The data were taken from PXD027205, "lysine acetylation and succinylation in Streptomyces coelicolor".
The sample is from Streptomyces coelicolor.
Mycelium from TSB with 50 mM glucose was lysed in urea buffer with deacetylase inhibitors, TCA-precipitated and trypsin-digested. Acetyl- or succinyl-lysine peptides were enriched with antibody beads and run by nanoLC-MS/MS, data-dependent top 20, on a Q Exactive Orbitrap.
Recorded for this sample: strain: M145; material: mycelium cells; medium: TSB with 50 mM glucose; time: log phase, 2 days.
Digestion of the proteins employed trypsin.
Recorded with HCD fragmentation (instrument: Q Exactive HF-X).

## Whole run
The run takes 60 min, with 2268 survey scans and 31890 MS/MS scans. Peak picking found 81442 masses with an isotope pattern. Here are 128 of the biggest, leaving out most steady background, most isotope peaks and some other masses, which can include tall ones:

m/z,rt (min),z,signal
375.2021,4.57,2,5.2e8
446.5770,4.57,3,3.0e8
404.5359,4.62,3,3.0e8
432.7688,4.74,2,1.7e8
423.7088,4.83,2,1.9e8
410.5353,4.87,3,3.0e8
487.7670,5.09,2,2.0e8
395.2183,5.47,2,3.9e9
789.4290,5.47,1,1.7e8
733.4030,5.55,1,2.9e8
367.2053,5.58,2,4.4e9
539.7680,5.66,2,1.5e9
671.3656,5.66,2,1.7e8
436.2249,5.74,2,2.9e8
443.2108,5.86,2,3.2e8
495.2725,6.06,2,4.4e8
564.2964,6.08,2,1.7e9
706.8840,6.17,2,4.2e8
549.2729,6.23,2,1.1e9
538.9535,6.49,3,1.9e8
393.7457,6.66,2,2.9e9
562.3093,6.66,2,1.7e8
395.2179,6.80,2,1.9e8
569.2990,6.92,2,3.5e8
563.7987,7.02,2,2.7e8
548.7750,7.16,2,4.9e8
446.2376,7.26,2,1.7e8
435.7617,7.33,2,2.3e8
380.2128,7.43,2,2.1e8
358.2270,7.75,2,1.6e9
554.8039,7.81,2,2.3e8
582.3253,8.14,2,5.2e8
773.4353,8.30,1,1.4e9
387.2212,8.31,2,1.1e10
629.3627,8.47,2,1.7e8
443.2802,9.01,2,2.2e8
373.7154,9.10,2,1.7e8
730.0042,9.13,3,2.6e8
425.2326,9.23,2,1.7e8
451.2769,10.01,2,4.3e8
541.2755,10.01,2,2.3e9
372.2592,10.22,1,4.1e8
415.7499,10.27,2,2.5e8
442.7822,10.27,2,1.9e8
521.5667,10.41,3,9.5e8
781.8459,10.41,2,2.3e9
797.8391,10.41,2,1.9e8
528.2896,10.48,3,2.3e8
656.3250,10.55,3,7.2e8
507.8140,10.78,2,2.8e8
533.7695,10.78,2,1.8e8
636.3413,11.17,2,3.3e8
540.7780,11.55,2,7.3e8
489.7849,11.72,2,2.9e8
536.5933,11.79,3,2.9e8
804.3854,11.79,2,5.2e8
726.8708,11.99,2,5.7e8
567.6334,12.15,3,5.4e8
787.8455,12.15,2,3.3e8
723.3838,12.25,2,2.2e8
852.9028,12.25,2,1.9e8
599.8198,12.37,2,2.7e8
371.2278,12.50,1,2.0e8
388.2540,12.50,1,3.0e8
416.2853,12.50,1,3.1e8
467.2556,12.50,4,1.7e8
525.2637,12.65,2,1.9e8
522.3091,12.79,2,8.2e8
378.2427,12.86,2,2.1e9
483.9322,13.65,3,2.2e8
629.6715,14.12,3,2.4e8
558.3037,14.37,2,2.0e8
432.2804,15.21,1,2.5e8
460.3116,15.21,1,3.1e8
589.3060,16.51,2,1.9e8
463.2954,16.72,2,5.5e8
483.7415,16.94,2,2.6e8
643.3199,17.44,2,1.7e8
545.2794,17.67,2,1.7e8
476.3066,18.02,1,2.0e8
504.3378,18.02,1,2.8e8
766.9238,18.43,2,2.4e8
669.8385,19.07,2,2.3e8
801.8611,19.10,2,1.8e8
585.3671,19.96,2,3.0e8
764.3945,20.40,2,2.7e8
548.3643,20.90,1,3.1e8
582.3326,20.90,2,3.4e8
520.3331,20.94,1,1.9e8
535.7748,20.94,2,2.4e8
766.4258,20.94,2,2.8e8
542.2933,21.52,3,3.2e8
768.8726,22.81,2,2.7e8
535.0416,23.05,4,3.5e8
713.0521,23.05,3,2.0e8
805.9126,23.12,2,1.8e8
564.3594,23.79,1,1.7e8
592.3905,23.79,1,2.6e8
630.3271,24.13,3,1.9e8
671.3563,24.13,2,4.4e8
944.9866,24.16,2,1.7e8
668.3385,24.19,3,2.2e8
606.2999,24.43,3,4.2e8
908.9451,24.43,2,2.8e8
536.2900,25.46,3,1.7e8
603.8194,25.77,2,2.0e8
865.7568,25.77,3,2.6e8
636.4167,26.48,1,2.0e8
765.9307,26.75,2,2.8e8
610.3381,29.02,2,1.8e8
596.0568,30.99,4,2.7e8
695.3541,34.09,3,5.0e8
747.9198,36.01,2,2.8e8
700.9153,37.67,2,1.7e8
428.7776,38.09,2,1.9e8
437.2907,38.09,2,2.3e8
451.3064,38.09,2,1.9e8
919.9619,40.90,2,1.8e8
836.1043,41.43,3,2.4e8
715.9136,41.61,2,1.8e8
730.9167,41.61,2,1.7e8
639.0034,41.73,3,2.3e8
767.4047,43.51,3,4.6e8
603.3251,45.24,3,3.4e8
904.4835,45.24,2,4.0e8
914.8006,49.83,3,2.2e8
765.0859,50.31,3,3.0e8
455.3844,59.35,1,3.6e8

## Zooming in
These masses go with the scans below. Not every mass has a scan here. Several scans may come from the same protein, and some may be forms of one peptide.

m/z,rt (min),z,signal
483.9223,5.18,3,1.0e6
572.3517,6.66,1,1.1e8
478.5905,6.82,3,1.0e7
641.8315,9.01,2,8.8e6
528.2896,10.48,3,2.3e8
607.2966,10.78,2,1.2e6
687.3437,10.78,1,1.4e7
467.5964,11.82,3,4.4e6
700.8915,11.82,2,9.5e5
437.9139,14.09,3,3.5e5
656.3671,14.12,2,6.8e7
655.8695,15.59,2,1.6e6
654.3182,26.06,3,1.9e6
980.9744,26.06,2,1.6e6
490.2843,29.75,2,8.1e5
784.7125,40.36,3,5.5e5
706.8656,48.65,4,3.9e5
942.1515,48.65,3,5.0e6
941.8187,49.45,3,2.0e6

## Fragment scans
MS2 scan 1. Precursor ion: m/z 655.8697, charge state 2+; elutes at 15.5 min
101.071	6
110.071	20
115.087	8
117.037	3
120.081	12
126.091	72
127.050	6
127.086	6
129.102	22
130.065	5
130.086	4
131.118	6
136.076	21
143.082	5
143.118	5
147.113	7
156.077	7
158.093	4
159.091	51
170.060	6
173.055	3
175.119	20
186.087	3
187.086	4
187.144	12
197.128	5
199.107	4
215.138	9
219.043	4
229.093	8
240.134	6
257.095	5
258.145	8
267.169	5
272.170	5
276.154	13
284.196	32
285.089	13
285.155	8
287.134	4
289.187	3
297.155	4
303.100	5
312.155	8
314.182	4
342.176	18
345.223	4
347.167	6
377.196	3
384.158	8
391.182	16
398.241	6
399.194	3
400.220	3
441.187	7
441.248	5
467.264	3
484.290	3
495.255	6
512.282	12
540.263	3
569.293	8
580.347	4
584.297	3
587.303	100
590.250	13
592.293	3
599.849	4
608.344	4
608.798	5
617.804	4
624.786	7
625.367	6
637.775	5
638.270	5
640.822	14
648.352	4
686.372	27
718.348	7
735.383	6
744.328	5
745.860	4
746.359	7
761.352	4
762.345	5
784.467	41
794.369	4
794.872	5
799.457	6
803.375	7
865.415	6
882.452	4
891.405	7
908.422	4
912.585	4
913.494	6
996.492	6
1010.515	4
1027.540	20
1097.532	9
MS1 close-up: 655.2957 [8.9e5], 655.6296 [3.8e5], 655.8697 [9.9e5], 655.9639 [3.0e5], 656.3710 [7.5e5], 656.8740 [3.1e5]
Annotated peaks:
587.303 y5
126.091 imm. K(ac)-NH3
284.196 b2
686.372 y6
129.102 y1-H2O
1027.540 y9
342.176 int. NNI
391.182 y3
276.154 y2
512.282 b4
258.145 y2-H2O
569.293 y5-H2O
312.155 int. PVD
147.113 y1
913.494 y8
799.457 y7
398.241 b3
625.367 b5
495.255 b4-NH3
267.169 b2-NH3
143.118 imm. K(ac)
441.248 int. NNIV
608.344 b5-NH3
1010.515 y9-NH3
130.086 y1-NH3
484.290 a4
Shortlist:
* LK[+42.0106]NNIVPVDEK (confidence 99%)
Protein: Oxidoreductase (SCO4829, Q9K3J1)

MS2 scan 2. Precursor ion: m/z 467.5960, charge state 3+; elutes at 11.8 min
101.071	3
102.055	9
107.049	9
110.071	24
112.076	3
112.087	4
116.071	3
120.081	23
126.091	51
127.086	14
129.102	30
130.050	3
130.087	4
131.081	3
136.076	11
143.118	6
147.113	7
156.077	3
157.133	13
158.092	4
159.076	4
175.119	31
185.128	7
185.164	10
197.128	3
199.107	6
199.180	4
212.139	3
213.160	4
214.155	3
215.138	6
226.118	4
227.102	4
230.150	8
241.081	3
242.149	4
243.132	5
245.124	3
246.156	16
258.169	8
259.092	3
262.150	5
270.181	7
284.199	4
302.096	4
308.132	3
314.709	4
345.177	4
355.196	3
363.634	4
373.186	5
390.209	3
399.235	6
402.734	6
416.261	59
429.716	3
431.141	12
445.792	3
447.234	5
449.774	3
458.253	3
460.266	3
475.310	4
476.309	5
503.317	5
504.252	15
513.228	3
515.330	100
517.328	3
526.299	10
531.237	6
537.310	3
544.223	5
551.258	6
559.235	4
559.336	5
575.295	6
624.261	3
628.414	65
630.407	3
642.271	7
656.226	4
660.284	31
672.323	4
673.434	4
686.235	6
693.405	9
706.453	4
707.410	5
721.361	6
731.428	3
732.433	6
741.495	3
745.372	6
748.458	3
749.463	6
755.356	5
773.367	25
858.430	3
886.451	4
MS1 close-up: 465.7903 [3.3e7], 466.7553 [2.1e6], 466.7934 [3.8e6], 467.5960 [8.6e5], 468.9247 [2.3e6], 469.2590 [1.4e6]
Annotated peaks:
515.330 y4
628.414 y5
416.261 y3
126.091 imm. K(ac)-NH3
660.284 b6
175.119 y1
773.367 b7
246.156 y2
431.141 int. DGEE
185.164 int. LV-CO
102.055 imm. E
258.169 y4²⁺
230.150 b2
270.181 int. VK[+42.0106]
642.271 b6-H2O
399.235 y3-NH3
143.118 imm. K(ac)
215.138 int. EI-CO
745.372 a7
531.237 b5
755.356 b7-H2O
243.132 int. EI
302.096 int. DGE
158.092 y1-NH3
314.709 y5²⁺
213.160 int. LV
242.149 int. K[+42.0106]A
112.087 imm. R-NH3
345.177 b3
886.451 b8
513.228 b5-H2O
212.139 b2-H2O
741.495 y6
259.092 int. EE
214.155 int. K[+42.0106]A-CO
241.081 int. EE-H2O
Shortlist:
* TKDGEEILVK[+42.0106]AR (confidence 99%)
Protein: Oxidoreductase (SCO4829, Q9K3J1)

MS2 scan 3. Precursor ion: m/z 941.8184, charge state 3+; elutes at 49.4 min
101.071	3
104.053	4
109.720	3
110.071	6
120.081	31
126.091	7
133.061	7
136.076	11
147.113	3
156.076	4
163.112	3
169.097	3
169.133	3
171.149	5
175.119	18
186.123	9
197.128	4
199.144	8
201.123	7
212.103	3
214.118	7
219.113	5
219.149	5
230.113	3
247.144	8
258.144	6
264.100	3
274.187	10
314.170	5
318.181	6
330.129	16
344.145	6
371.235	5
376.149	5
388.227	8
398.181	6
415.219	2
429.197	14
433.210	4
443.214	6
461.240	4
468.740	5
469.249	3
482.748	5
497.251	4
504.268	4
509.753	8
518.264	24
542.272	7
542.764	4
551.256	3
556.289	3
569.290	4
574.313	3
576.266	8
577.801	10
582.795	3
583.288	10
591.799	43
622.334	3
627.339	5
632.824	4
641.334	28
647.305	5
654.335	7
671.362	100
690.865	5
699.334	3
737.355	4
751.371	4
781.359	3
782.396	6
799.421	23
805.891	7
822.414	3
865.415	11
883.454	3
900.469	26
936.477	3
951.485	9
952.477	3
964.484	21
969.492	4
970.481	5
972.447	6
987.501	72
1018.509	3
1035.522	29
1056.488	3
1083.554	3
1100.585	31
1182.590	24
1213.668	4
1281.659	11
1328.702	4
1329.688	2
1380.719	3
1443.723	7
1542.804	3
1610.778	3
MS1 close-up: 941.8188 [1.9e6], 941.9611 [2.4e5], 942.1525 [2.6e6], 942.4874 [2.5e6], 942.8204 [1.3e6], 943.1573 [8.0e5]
Annotated peaks:
671.362 y5
987.501 y8
591.799 b10²⁺
1100.585 y9
120.081 imm. F
1035.522 b9
641.334 b11²⁺
900.469 y7
518.264 b9²⁺
1182.590 b10
799.421 y6
964.484 b8
175.119 y1
330.129 int. VDD
429.197 int. VVDD
1281.659 b11
865.415 b7
583.288 b10-NH3²⁺
274.187 y2
186.123 a2
388.227 y3
199.144 int. VV
247.144 int. FV
509.753 b9-NH3²⁺
654.335 y5-NH3
126.091 imm. K(ac)-NH3
1443.723 y12
805.891 b14²⁺
214.118 b2
201.123 int. VT
398.181 int. PWN
344.145 int. DDL
318.181 int. VAF
443.214 int. VDDL
782.396 y6-NH3
110.071 imm. H
970.481 y8-NH3
482.748 b8²⁺
219.149 int. FV-CO
690.865 b12²⁺
219.113 int. AF
314.170 int. VVD
171.149 int. VV-CO
969.492 y8-H2O
737.355 b6
497.251 int. PWNV
632.824 b11-NH3²⁺
1213.668 y10
433.210 b7²⁺
1328.702 y11
461.240 int. FVVD
1083.554 y9-NH3
101.071 imm. Q
622.334 b5
1542.804 y13
574.313 y4
582.795 b10-H2O²⁺
1610.778 b14
230.113 int. TQ
1380.719 b12
551.256 int. K[+42.0106]HDQ
212.103 int. TQ-H2O
Shortlist:
* NVTK[+42.0106]HDQVAFVVDDLISTQPWNVR (confidence 99%)
Protein: Pyridoxamine 5'-phosphate oxidase N-terminal domain-containing protein (actVA2, Q93IZ3)

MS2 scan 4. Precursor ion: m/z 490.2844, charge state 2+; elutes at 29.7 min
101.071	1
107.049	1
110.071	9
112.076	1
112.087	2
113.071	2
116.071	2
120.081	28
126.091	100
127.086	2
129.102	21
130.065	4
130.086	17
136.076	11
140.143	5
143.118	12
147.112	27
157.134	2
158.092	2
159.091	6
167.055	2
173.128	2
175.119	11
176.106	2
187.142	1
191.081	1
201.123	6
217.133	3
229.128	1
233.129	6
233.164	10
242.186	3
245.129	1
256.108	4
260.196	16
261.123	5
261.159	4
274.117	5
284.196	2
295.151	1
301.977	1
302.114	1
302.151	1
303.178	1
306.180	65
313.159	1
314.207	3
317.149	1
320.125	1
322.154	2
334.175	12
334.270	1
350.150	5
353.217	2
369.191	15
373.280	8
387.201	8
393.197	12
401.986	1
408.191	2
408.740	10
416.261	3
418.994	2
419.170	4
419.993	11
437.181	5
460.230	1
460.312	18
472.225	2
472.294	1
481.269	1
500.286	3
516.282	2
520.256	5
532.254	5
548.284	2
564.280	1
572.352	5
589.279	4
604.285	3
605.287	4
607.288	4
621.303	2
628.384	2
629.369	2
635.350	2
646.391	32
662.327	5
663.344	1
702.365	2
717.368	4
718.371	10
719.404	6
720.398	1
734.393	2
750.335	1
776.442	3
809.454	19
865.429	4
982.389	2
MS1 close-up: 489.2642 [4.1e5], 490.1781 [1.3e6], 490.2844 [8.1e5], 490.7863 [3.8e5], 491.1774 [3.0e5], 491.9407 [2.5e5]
Annotated peaks:
126.091 imm. K(ac)-NH3
306.180 a2
646.391 y5
147.112 y1
129.102 y1-H2O
809.454 y6
460.312 y4
130.086 y1-NH3
260.196 y2
369.191 int. WSL-H2O
143.118 a1
334.175 b2
136.076 imm. Y
373.280 y3
387.201 int. WSL
159.091 imm. W
520.256 b3
437.181 int. YWS
419.170 int. YWS-H2O
607.288 b4
589.279 b4-H2O
314.207 int. SLL
242.186 y2-H2O
500.286 int. WSLL
629.369 y5-NH3
702.365 b5-H2O
628.384 y5-H2O
317.149 b2-NH3
Shortlist:
* K[+42.0106]YWSLLK (confidence 99%)
Protein: Secreted protein (SCO0736, Q9EWT5)

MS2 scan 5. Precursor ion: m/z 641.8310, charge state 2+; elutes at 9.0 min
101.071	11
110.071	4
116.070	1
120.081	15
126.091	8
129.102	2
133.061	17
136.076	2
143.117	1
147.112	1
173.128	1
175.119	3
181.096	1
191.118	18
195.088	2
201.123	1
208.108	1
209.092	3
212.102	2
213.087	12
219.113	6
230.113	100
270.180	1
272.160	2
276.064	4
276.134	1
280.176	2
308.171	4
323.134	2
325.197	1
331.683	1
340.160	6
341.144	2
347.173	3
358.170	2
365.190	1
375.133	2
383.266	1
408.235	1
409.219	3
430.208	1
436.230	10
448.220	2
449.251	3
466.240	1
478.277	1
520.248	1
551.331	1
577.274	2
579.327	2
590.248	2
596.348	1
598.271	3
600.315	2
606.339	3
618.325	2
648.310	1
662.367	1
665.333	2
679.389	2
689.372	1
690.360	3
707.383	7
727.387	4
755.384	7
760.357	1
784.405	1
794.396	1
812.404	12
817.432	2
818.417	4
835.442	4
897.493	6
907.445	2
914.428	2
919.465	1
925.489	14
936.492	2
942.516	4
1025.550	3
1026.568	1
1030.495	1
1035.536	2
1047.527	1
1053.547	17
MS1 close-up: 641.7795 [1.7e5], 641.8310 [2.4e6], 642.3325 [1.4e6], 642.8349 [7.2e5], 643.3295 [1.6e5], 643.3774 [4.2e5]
Annotated peaks:
230.113 y2
191.118 a2
133.061 y1
1053.547 b9
120.081 imm. F
925.489 b8
213.087 y2-NH3
812.404 b7
101.071 imm. Q
436.230 int. HGIQ
126.091 imm. K(ac)-NH3
755.384 b6
340.160 y3-H2O
219.113 b2
897.493 a8
110.071 imm. H
818.417 y7-NH3
835.442 y7
308.171 int. K[+42.0106]H
727.387 a6
347.173 b3
409.219 int. TK[+42.0106]H
1025.550 a9
600.315 b5-H2O
212.102 y2-H2O
618.325 b5
272.160 int. TK[+42.0106]
1035.536 b9-H2O
341.144 y3-NH3
665.333 y6
195.088 int. HG
936.492 y8
280.176 int. K[+42.0106]H-CO
358.170 y3
448.220 b4
276.134 int. FQ
794.396 b7-H2O
466.240 int. TK[+42.0106]HG
919.465 y8-NH3
143.117 imm. K(ac)
1047.527 y9-NH3
784.405 a7
648.310 y6-NH3
430.208 b4-H2O
365.190 int. K[+42.0106]HG
478.277 int. K[+42.0106]HGI
Shortlist:
* AFQTK[+42.0106]HGIQPN (confidence 99%)
Protein: Secreted protein (SCO0736, Q9EWT5)

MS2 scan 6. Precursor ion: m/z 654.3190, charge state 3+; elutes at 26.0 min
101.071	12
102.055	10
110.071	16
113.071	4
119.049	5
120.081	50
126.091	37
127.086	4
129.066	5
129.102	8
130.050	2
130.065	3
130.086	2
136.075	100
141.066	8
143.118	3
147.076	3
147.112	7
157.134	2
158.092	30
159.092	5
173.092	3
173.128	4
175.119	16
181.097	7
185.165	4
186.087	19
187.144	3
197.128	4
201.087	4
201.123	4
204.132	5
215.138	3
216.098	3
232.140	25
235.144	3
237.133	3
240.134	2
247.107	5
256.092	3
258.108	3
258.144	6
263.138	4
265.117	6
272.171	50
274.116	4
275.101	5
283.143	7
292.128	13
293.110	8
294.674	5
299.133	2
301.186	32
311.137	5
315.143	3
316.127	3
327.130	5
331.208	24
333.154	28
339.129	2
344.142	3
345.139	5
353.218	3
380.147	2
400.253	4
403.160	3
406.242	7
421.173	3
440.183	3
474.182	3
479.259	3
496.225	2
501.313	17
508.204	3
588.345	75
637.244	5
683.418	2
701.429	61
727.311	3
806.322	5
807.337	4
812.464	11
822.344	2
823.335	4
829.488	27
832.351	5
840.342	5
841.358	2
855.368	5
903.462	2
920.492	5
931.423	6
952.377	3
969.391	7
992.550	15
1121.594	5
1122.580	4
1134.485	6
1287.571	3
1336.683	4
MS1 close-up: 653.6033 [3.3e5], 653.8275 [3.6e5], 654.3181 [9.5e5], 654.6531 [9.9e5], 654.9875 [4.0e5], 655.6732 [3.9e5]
Annotated peaks:
136.075 imm. Y
588.345 y5
701.429 y6
120.081 imm. F
126.091 imm. K(ac)-NH3
158.092 a2
333.154 b3
829.488 y7
232.140 y2
331.208 y3
186.087 b2
501.313 y4
175.119 y1
992.550 y8
292.128 int. YQ
101.071 imm. Q
812.464 y7-NH3
102.055 imm. E
283.143 int. FY-CO
969.391 b9
406.242 y7-H2O²⁺
258.144 int. SK[+42.0106]
345.139 int. ESGA
1121.594 y9
311.137 int. FY
129.066 int. GA
294.674 y5²⁺
173.128 int. LS-CO
201.087 int. AE
201.123 int. LS
1336.683 y12
440.183 int. FYE
258.108 int. GAE
216.098 int. SGA
173.092 int. AE-CO
316.127 b3-NH3
403.160 int. EYQ-H2O
421.173 int. EYQ
143.118 imm. K(ac)
315.143 b3-H2O
380.147 int. YES
822.344 b8-H2O
683.418 y6-H2O
240.134 int. SK[+42.0106]-H2O
Shortlist:
* NAFYESGAEYQLSK[+42.0106]VGR (confidence 99%)
Protein: Gamma-glutamylpolyamine synthetase GlnA2 (glnA2, Q9RDS6)

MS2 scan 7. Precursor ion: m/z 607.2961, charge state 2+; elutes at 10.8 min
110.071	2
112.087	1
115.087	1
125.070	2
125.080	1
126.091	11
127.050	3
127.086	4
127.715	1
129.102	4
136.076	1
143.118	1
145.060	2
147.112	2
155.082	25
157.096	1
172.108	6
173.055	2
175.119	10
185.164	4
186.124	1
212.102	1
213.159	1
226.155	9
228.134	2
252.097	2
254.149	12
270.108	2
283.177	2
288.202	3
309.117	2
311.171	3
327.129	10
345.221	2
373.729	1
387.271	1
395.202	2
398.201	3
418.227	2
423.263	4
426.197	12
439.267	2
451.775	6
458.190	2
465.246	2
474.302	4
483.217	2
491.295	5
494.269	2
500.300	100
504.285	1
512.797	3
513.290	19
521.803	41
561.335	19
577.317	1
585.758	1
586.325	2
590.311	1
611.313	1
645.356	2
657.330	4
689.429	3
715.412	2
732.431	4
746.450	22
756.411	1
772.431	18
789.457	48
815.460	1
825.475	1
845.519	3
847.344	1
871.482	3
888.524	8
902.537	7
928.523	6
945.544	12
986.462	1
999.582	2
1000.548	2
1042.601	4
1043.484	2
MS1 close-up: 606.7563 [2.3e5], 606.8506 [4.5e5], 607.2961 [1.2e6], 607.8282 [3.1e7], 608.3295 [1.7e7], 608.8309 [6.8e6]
Annotated peaks:
126.091 imm. K(ac)-NH3
175.119 y1
657.330 y5
1043.484 y9
483.217 b8-NH3²⁺
458.190 b4
228.134 b2
494.269 y4
395.202 y3
143.118 a1
756.411 y6
986.462 y8
136.076 imm. Y
112.087 imm. R-NH3
Shortlist:
* K[+42.0106]GDDVYVYGR (confidence 80%)
Protein: Secreted protein (SCO0736, Q9EWT5), if the peptide is right

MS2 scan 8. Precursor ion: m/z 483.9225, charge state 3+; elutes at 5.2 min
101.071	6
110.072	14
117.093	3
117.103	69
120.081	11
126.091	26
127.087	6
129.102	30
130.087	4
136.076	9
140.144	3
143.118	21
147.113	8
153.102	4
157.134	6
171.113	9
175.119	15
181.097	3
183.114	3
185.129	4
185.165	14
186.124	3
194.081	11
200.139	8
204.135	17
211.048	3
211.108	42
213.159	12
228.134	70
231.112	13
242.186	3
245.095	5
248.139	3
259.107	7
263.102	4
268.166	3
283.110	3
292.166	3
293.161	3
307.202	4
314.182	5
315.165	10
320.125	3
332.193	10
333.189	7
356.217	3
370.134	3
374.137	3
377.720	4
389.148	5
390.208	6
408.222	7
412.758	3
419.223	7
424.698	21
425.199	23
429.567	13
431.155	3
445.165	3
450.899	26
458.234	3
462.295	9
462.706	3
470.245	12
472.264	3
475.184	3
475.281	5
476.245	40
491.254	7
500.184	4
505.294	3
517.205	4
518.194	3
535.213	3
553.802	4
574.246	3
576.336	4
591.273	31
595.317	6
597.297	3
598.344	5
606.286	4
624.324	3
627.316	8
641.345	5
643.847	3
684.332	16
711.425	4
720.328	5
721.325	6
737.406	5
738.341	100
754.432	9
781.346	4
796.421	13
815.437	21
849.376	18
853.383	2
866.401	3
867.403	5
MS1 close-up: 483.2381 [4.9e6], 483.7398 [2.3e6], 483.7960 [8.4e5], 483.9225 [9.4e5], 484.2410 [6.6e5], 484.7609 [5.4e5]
Annotated peaks:
126.091 imm. K(ac)-NH3
450.899 y12³⁺
815.437 y8
143.118 imm. K(ac)
175.119 y1
136.076 imm. Y
627.316 y11²⁺
333.189 y3
408.222 y8²⁺
491.254 y5
390.208 y4
595.317 y11-CH4SO²⁺
553.802 y10²⁺
472.264 y9²⁺
Shortlist:
* VPM[+15.9949]YKPGK[+42.0106]TGSAR (confidence 90%)
Protein: Gamma-glutamylpolyamine synthetase GlnA2 (glnA2, Q9RDS6)

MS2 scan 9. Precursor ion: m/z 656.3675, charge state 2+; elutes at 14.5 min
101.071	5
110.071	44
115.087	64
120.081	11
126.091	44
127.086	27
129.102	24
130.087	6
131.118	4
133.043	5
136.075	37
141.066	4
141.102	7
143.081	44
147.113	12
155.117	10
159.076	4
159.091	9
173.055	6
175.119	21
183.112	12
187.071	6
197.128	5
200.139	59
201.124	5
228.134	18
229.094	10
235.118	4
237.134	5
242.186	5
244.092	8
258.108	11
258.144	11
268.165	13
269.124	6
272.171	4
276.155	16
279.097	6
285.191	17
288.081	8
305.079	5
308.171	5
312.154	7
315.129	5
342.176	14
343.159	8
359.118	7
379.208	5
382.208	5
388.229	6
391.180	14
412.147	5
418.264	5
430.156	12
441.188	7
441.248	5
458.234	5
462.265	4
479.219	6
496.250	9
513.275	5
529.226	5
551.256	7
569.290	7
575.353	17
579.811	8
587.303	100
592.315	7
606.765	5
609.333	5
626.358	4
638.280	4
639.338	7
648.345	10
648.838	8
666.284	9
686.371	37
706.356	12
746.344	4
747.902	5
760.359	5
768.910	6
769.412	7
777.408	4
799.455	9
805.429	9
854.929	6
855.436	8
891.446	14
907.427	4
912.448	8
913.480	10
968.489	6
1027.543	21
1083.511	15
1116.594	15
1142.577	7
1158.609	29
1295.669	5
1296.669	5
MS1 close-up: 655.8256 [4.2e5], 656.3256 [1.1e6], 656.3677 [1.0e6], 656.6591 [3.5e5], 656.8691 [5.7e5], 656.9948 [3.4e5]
Relative to scan 1, the neutral mass is about 1.00 Da heavier. Recurring here: scan 1's y1, y2, y3, y5, y6, y7 and y9. Moved by the same mass: that scan's b2 to 285.191, b4 to 513.275, b5 to 626.358.
Annotated peaks:
587.303 y5
686.371 y6
129.102 y1-H2O
1027.543 y9
285.191 b2
276.155 y2
342.176 int. NNI
391.180 y3
268.165 b2-NH3
147.113 y1
258.144 y2-H2O
496.250 b4-NH3
799.455 y7
569.290 y5-H2O
312.154 int. PVD
130.087 y1-NH3
609.333 b5-NH3
382.208 b3-NH3
513.275 b4
441.248 int. NNIV
626.358 b5
Shortlist:
* LK[+43.0058]NNIVPVDEK (confidence 90%)
Protein: Oxidoreductase (SCO4829, Q9K3J1)

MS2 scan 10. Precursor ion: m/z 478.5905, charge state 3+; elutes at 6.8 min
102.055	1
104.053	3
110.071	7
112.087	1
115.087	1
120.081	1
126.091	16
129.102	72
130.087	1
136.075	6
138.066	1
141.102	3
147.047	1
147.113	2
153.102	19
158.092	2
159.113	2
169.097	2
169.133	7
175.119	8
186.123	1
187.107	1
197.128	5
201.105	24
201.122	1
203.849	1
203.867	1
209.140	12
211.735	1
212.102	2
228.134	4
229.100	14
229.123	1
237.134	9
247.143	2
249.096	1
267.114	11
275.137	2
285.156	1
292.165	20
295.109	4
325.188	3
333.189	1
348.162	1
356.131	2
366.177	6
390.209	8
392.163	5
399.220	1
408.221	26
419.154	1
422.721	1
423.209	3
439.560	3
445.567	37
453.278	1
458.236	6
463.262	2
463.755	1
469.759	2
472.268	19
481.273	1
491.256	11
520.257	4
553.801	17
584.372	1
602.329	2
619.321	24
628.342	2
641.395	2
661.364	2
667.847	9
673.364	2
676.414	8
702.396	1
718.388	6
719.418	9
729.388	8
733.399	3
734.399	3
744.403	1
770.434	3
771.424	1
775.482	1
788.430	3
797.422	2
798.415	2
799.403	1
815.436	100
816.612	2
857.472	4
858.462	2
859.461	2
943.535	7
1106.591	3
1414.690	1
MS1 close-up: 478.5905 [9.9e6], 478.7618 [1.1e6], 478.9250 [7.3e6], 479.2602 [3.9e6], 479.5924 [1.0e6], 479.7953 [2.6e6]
Relative to scan 8, this peptide measures about 16.00 Da lighter. Shared peaks include scan 8's y1, y3, y4, y5, y8, y8²⁺, y9²⁺ and y10²⁺. Shifted by that mass, divided by the ion's charge: scan 8's y12³⁺ to 445.567.
Annotated peaks:
815.436 y8
445.567 y12³⁺
408.221 y8²⁺
619.321 b5
201.105 int. PM-CO
292.165 int. YK
472.268 y9²⁺
553.801 y10²⁺
126.091 imm. K(ac)-NH3
229.100 int. PM
491.256 y5
267.114 int. MY-CO
667.847 y12²⁺
175.119 y1
390.209 y4
943.535 y9
169.133 a2
718.388 y7
136.075 imm. Y
392.163 int. PMY
197.128 b2
295.109 int. MY
520.257 int. PMYK
228.134 int. GK[+42.0106]
1106.591 y10
104.053 imm. M
325.188 int. PGK[+42.0106]
463.262 y9-H2O²⁺
797.422 y8-H2O
798.415 y8-NH3
661.364 y6
158.092 y1-NH3
463.755 y9-NH3²⁺
453.278 int. KPGK[+42.0106]
333.189 y3
399.220 y8-H2O²⁺
112.087 imm. R-NH3
Shortlist:
* VPMYKPGK[+42.0106]TGSAR (confidence 99%)
Protein: Gamma-glutamylpolyamine synthetase GlnA2 (glnA2, Q9RDS6)

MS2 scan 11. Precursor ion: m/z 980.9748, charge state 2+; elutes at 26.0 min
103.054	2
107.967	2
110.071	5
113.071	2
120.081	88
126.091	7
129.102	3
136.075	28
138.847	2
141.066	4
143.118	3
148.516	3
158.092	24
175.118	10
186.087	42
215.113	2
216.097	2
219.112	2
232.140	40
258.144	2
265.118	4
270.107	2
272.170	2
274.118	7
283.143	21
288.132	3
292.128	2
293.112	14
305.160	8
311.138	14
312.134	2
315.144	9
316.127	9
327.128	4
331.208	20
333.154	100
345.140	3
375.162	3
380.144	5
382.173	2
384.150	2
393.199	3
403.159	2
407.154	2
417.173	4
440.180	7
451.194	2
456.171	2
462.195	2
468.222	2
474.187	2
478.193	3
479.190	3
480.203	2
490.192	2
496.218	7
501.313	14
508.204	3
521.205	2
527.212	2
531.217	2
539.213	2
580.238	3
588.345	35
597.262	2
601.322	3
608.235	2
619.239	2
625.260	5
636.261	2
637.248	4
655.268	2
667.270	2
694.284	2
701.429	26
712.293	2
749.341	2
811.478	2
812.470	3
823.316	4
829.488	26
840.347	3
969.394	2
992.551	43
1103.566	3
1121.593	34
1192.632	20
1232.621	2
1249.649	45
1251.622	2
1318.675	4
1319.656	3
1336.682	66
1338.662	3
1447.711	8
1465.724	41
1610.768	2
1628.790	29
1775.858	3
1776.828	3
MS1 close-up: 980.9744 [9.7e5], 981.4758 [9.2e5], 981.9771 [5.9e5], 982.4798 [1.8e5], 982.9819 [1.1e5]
Same neutral mass as scan 6, at another charge and at about the same time. Shared peaks include that scan's y3, y4, y5, y6, y7, y8, y9 and y12.
Annotated peaks:
333.154 b3
120.081 imm. F
1336.682 y12
1249.649 y11
992.551 y8
186.087 b2
1465.724 y13
232.140 y2
588.345 y5
1121.593 y9
1628.790 y14
136.075 imm. Y
829.488 y7
701.429 y6
158.092 a2
283.143 int. FY-CO
1192.632 y10
331.208 y3
311.138 int. FY
293.112 int. YE
501.313 y4
175.118 y1
316.127 b3-NH3
315.144 b3-H2O
305.160 a3
1447.711 y13-H2O
496.218 b4
126.091 imm. K(ac)-NH3
440.180 int. FYE
380.144 int. YES
625.260 b5
265.118 int. YE-CO
1318.675 y12-H2O
823.316 b8-NH3
1775.858 y15
143.118 imm. K(ac)
840.347 b8
479.190 b4-NH3
1319.656 y12-NH3
345.140 int. ESGA
468.222 a4
608.235 b5-NH3
292.128 int. YQ
215.113 y2-NH3
969.394 b9
694.284 b6-H2O
527.212 int. FYES
597.262 a5
712.293 b6
1610.768 y14-H2O
382.173 int. AFY
216.097 int. SGA
219.112 int. AF
1232.621 y11-NH3
258.144 int. SK[+42.0106]
811.478 y7-H2O
Shortlist:
* NAFYESGAEYQLSK[+42.0106]VGR (confidence 99%)
Protein: Gamma-glutamylpolyamine synthetase GlnA2 (glnA2, Q9RDS6)

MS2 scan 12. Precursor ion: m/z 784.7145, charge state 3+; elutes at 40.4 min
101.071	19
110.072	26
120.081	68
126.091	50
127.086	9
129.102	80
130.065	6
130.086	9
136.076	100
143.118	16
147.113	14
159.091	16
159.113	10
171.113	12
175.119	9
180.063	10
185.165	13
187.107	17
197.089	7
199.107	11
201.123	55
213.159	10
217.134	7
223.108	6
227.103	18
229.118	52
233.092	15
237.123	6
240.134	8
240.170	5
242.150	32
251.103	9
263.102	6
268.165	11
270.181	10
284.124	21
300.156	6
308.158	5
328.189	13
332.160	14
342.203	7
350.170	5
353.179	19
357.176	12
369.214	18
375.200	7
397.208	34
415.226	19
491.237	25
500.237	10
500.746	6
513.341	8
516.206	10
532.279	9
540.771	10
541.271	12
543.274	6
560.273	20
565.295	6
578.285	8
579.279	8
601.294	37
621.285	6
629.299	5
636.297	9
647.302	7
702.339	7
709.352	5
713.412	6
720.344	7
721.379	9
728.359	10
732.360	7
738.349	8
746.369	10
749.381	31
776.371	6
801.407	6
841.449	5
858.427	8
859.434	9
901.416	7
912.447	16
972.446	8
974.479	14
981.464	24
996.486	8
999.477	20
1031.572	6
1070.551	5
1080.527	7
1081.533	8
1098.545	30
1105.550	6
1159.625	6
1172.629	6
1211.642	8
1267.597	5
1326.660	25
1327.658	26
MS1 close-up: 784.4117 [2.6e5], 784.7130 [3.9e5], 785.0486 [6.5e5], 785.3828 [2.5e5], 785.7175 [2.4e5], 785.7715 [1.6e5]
Annotated peaks:
136.076 imm. Y
129.102 y1-H2O
120.081 imm. F
126.091 imm. K(ac)-NH3
601.294 y5
110.072 imm. H
415.226 b3
143.118 a1
147.113 y1
268.165 b2
130.086 y1-NH3
859.434 b8+i
858.427 b8
972.446 y8
738.349 y6
901.416 y7
720.344 y6-H2O
702.339 b6
375.200 y3
776.371 y13²⁺
300.156 int. DLA
801.407 b7
543.274 y9²⁺
240.170 a2
1267.597 b11
Shortlist:
* K[+42.0106]PFTEGVGFFDLAYHPENNK (confidence 99%)
Protein: Oxidoreductase (SCO4829, Q9K3J1)

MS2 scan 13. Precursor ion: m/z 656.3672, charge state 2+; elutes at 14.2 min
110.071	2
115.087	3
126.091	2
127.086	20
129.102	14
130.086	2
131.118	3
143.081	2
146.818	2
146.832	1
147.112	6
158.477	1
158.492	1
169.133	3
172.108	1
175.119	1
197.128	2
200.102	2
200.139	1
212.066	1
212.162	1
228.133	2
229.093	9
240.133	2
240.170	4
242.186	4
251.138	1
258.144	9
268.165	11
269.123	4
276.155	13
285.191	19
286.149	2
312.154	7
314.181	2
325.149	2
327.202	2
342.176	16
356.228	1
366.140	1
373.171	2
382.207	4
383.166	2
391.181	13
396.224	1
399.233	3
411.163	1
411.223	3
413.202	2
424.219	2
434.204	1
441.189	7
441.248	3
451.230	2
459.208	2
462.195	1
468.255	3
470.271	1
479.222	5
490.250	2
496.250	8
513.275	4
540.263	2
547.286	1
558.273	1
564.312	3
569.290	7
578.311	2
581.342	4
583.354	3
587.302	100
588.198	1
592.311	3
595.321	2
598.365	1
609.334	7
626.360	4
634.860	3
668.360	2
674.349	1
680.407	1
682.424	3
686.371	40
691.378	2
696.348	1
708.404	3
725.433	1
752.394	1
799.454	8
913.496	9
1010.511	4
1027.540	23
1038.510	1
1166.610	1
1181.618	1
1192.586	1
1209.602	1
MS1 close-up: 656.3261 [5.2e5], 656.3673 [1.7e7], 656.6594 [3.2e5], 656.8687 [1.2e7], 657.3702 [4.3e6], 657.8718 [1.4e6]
Same precursor as scan 9 and at about the same time. Shared peaks include scan 9's b5, y1, y2, y3, y5, y6, y7 and y9.
Annotated peaks:
587.302 y5
686.371 y6
1027.540 y9
285.191 b2
342.176 int. NNI
129.102 y1-H2O
276.155 y2
391.181 y3
268.165 b2-NH3
258.144 y2-H2O
229.093 int. NN
913.496 y8
799.454 y7
496.250 b4-NH3
569.290 y5-H2O
312.154 int. PVD
609.334 b5-NH3
147.112 y1
513.275 b4
1010.511 y9-NH3
382.207 b3-NH3
626.360 b5
441.248 int. NNIV
411.223 int. VPVD
399.233 b3
708.404 b6-NH3
169.133 int. VP-CO
668.360 y6-H2O
490.250 y4
228.133 int. NI
197.128 int. VP
130.086 y1-NH3
286.149 int. K[+43.0058]N
327.202 int. NIV
373.171 y3-H2O
598.365 a5
725.433 b6
1181.618 y10-NH3
200.139 int. NI-CO
Shortlist:
* LK[+43.0058]NNIVPVDEK (confidence 90%)
Protein: Oxidoreductase (SCO4829, Q9K3J1)

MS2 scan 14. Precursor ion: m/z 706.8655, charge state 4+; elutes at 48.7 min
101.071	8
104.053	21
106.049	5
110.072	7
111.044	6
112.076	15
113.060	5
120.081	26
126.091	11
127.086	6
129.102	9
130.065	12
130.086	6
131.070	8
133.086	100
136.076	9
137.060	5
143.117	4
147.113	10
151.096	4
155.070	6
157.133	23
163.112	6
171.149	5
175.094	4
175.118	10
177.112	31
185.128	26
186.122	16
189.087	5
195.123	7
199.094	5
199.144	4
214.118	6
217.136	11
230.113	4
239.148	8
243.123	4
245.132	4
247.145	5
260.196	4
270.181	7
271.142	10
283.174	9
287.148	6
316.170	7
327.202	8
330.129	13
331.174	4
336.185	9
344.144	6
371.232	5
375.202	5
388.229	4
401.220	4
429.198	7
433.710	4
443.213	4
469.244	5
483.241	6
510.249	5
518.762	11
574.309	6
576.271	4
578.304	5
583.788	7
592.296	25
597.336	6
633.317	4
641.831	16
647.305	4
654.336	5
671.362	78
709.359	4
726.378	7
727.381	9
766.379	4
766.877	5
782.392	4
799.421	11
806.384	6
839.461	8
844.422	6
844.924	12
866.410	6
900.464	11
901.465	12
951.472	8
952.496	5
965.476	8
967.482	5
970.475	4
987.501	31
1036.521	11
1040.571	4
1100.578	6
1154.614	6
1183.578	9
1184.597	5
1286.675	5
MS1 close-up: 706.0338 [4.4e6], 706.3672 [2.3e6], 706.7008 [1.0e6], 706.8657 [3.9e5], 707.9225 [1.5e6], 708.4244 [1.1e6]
Against scan 3, this peptide measures about 1.00 Da heavier. The peaks in common include that scan's y1, y3, y4, y5, y6, y7, y8 and y9. Moved by the same mass, divided by the ion's charge: scan 3's b7 to 866.410, b7²⁺ to 433.710, b8 to 965.476, b8²⁺ to 483.241, b9 to 1036.521.
Annotated peaks:
671.362 y5
987.501 y8
120.081 imm. F
592.296 b10²⁺
186.122 a2
641.831 b11²⁺
330.129 int. VDD
901.465 y7+i
799.421 y6
1036.521 b9
518.762 b9²⁺
900.464 y7
175.118 y1
1183.578 b10
336.185 y5²⁺
965.476 b8
101.071 imm. Q
583.788 b10-NH3²⁺
429.198 int. VVDD
110.072 imm. H
214.118 b2
866.410 b7
344.144 int. DDL
483.241 b8²⁺
1100.578 y9
574.309 y4
806.384 b14²⁺
654.336 y5-NH3
469.244 b4-NH3
510.249 b9-NH3²⁺
443.213 int. VDDL
633.317 b11-NH3²⁺
970.475 y8-NH3
782.392 y6-NH3
388.229 y3
433.710 b7²⁺
Shortlist:
* NVTK[+43.0058]HDQVAFVVDDLISTQPWNVR (confidence 80%)
Protein: Pyridoxamine 5'-phosphate oxidase N-terminal domain-containing protein (actVA2, Q93IZ3), if the peptide is right

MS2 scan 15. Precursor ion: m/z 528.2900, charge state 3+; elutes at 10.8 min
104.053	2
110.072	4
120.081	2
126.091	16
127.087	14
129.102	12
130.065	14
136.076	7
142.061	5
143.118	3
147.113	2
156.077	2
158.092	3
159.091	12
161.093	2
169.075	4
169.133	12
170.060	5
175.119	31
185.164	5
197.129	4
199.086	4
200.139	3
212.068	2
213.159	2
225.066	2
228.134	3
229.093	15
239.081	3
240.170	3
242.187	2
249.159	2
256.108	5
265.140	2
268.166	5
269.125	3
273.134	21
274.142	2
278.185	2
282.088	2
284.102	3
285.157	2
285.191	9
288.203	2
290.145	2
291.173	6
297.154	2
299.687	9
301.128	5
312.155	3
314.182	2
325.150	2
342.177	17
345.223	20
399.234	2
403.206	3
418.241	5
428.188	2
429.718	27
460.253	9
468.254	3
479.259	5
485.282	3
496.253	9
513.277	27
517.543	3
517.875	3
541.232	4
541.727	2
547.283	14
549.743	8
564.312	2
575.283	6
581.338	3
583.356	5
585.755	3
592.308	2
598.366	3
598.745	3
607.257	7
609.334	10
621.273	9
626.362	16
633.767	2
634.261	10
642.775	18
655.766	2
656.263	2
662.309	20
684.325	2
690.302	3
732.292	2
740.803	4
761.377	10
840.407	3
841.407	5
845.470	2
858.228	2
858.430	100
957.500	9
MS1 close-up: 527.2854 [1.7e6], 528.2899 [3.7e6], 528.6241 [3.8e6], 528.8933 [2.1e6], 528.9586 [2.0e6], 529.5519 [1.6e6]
Relative to scan 9, this peptide measures about 271.13 Da heavier. The peaks in common include that scan's b2, b4 and b5. Shifted by that mass: that scan's y1 to 418.241 (y3 here), y2 to 547.283 (y4 here), y3 to 662.309 (y5 here), y5 to 858.430 (y7 here), y6 to 957.500 (y8 here).
Annotated peaks:
858.430 y7
175.119 y1
513.277 b4
429.718 y7²⁺
662.309 y5
342.177 int. NNI
626.362 b5
229.093 int. NN
547.283 y4
169.133 int. VP-CO
609.334 b5-NH3
761.377 y6
285.191 b2
957.500 y8
496.253 b4-NH3
479.259 y8²⁺
418.241 y3
841.407 y7-NH3
185.164 int. IV-CO
268.166 b2-NH3
197.129 int. VP
598.366 a5
228.134 int. NI
312.155 int. PVD
158.092 y1-NH3
200.139 int. NI-CO
485.282 a4
399.234 b3
274.142 y4²⁺
265.140 y4-H2O²⁺
290.145 y2
213.159 int. IV
Shortlist:
* LK[+43.0058]NNIVPVDEKDR (confidence 65%)
* [+43.0058]-LKNNIVPVDEKDR (confidence 25%)
Protein: Oxidoreductase (SCO4829, Q9K3J1)

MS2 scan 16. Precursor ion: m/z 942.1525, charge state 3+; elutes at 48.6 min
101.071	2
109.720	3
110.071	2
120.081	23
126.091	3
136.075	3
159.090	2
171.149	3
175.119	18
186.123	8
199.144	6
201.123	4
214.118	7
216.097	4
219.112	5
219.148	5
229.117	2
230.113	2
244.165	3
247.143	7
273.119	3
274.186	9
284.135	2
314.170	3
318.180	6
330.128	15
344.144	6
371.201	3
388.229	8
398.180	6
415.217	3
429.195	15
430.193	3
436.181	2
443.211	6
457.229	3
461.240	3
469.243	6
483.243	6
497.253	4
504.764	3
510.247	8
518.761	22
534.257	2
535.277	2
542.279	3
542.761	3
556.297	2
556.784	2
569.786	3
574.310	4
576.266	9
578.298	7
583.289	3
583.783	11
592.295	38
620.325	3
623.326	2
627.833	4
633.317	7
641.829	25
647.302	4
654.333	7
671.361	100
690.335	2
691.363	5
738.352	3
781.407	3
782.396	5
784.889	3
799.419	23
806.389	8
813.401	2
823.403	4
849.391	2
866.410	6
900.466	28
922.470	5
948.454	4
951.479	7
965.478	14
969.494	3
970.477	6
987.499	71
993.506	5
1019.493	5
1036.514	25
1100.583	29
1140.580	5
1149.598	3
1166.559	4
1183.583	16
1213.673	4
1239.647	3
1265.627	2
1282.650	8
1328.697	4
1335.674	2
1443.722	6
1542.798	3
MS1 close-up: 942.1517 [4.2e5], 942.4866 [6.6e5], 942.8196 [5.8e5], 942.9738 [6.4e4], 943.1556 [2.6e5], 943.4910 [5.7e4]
Compared with scan 3, the neutral mass is about 1.00 Da heavier. Shared peaks include that scan's y6, y7, y8, y9, y10, y11, y12 and y13. Moved by the same mass, divided by the ion's charge: that scan's b5 to 623.326, b6 to 738.352, b7 to 866.410, b8 to 965.478, b8²⁺ to 483.243.
Annotated peaks:
671.361 y5
987.499 y8
592.295 b10²⁺
1100.583 y9
900.466 y7
641.829 b11²⁺
1036.514 b9
120.081 imm. F
799.419 y6
518.761 b9²⁺
175.119 y1
1183.583 b10
330.128 int. VDD
429.195 int. VVDD
965.478 b8
583.783 b10-NH3²⁺
274.186 y2
510.247 b9-NH3²⁺
388.229 y3
1282.650 b11
806.389 b14²⁺
186.123 a2
654.333 y5-NH3
247.143 int. FV
633.317 b11-NH3²⁺
214.118 b2
1443.722 y12
970.477 y8-NH3
483.243 b8²⁺
344.144 int. DDL
866.410 b7
199.144 int. VV
469.243 b4-NH3
318.180 int. VAF
443.211 int. VDDL
398.180 int. PWN
691.363 b12²⁺
782.396 y6-NH3
219.112 int. AF
1019.493 b9-NH3
219.148 int. FV-CO
201.123 int. VT
497.253 int. PWNV
1213.673 y10
1328.697 y11
574.310 y4
1166.559 b10-NH3
948.454 b8-NH3
1542.798 y13
171.149 int. VV-CO
314.170 int. VVD
738.352 b6
542.279 y9-NH3²⁺
461.240 int. FVVD
969.494 y8-H2O
371.201 y3-NH3
583.289 b10-H2O²⁺
457.229 int. DDLI
1265.627 b11-NH3
159.090 imm. W
230.113 int. TQ
556.297 y4-H2O
623.326 b5
101.071 imm. Q
229.117 int. DL
110.071 imm. H
849.391 b7-NH3
Shortlist:
* NVTK[+43.0058]HDQVAFVVDDLISTQPWNVR (confidence 90%)
Protein: Pyridoxamine 5'-phosphate oxidase N-terminal domain-containing protein (actVA2, Q93IZ3)

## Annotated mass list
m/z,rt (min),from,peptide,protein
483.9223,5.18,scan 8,VPM[+15.9949]YKPGK[+42.0106]TGSAR,glnA2
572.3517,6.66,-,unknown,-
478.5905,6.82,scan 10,VPMYKPGK[+42.0106]TGSAR,glnA2
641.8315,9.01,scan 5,AFQTK[+42.0106]HGIQPN,Secreted protein (Q9EWT5)
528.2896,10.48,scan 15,LK[+43.0058]NNIVPVDEKDR (site uncertain),Oxidoreductase (Q9K3J1)
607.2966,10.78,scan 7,K[+42.0106]GDDVYVYGR (uncertain),"Secreted protein (Q9EWT5), if the peptide is right"
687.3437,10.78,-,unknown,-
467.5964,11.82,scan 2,TKDGEEILVK[+42.0106]AR,Oxidoreductase (Q9K3J1)
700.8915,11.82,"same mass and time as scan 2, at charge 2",TKDGEEILVK[+42.0106]AR,Oxidoreductase (Q9K3J1)
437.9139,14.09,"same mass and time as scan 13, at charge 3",LK[+43.0058]NNIVPVDEK,Oxidoreductase (Q9K3J1)
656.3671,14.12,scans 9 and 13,LK[+43.0058]NNIVPVDEK,Oxidoreductase (Q9K3J1)
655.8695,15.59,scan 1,LK[+42.0106]NNIVPVDEK,Oxidoreductase (Q9K3J1)
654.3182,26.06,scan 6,NAFYESGAEYQLSK[+42.0106]VGR,glnA2
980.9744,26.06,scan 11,NAFYESGAEYQLSK[+42.0106]VGR,glnA2
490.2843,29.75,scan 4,K[+42.0106]YWSLLK,Secreted protein (Q9EWT5)
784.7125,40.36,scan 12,K[+42.0106]PFTEGVGFFDLAYHPENNK,Oxidoreductase (Q9K3J1)
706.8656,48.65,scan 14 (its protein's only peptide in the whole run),NVTK[+43.0058]HDQVAFVVDDLISTQPWNVR (uncertain),"actVA2, if the peptide is right (rests on one peptide)"
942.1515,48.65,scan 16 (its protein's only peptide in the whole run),NVTK[+43.0058]HDQVAFVVDDLISTQPWNVR,actVA2 (rests on one peptide)
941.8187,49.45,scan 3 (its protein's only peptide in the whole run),NVTK[+42.0106]HDQVAFVVDDLISTQPWNVR,actVA2 (rests on one peptide)

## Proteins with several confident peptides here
- Scans 1, 2, 9, 12, 13 and 15: 4 peptides of Oxidoreductase (SCO4829, Q9K3J1). These scans cover residues 129-141, 167-186 and 230-241 of its 510 residues.
- Scans 4 and 5: 2 peptides of Secreted protein (SCO0736, Q9EWT5). These scans cover residues 68-78 and 211-217 of its 231 residues. Scan 7 may belong here too.
- Scans 6, 8, 10 and 11: 2 peptides of Gamma-glutamylpolyamine synthetase GlnA2 (glnA2, Q9RDS6). These scans cover residues 254-270 and 328-340 of its 453 residues.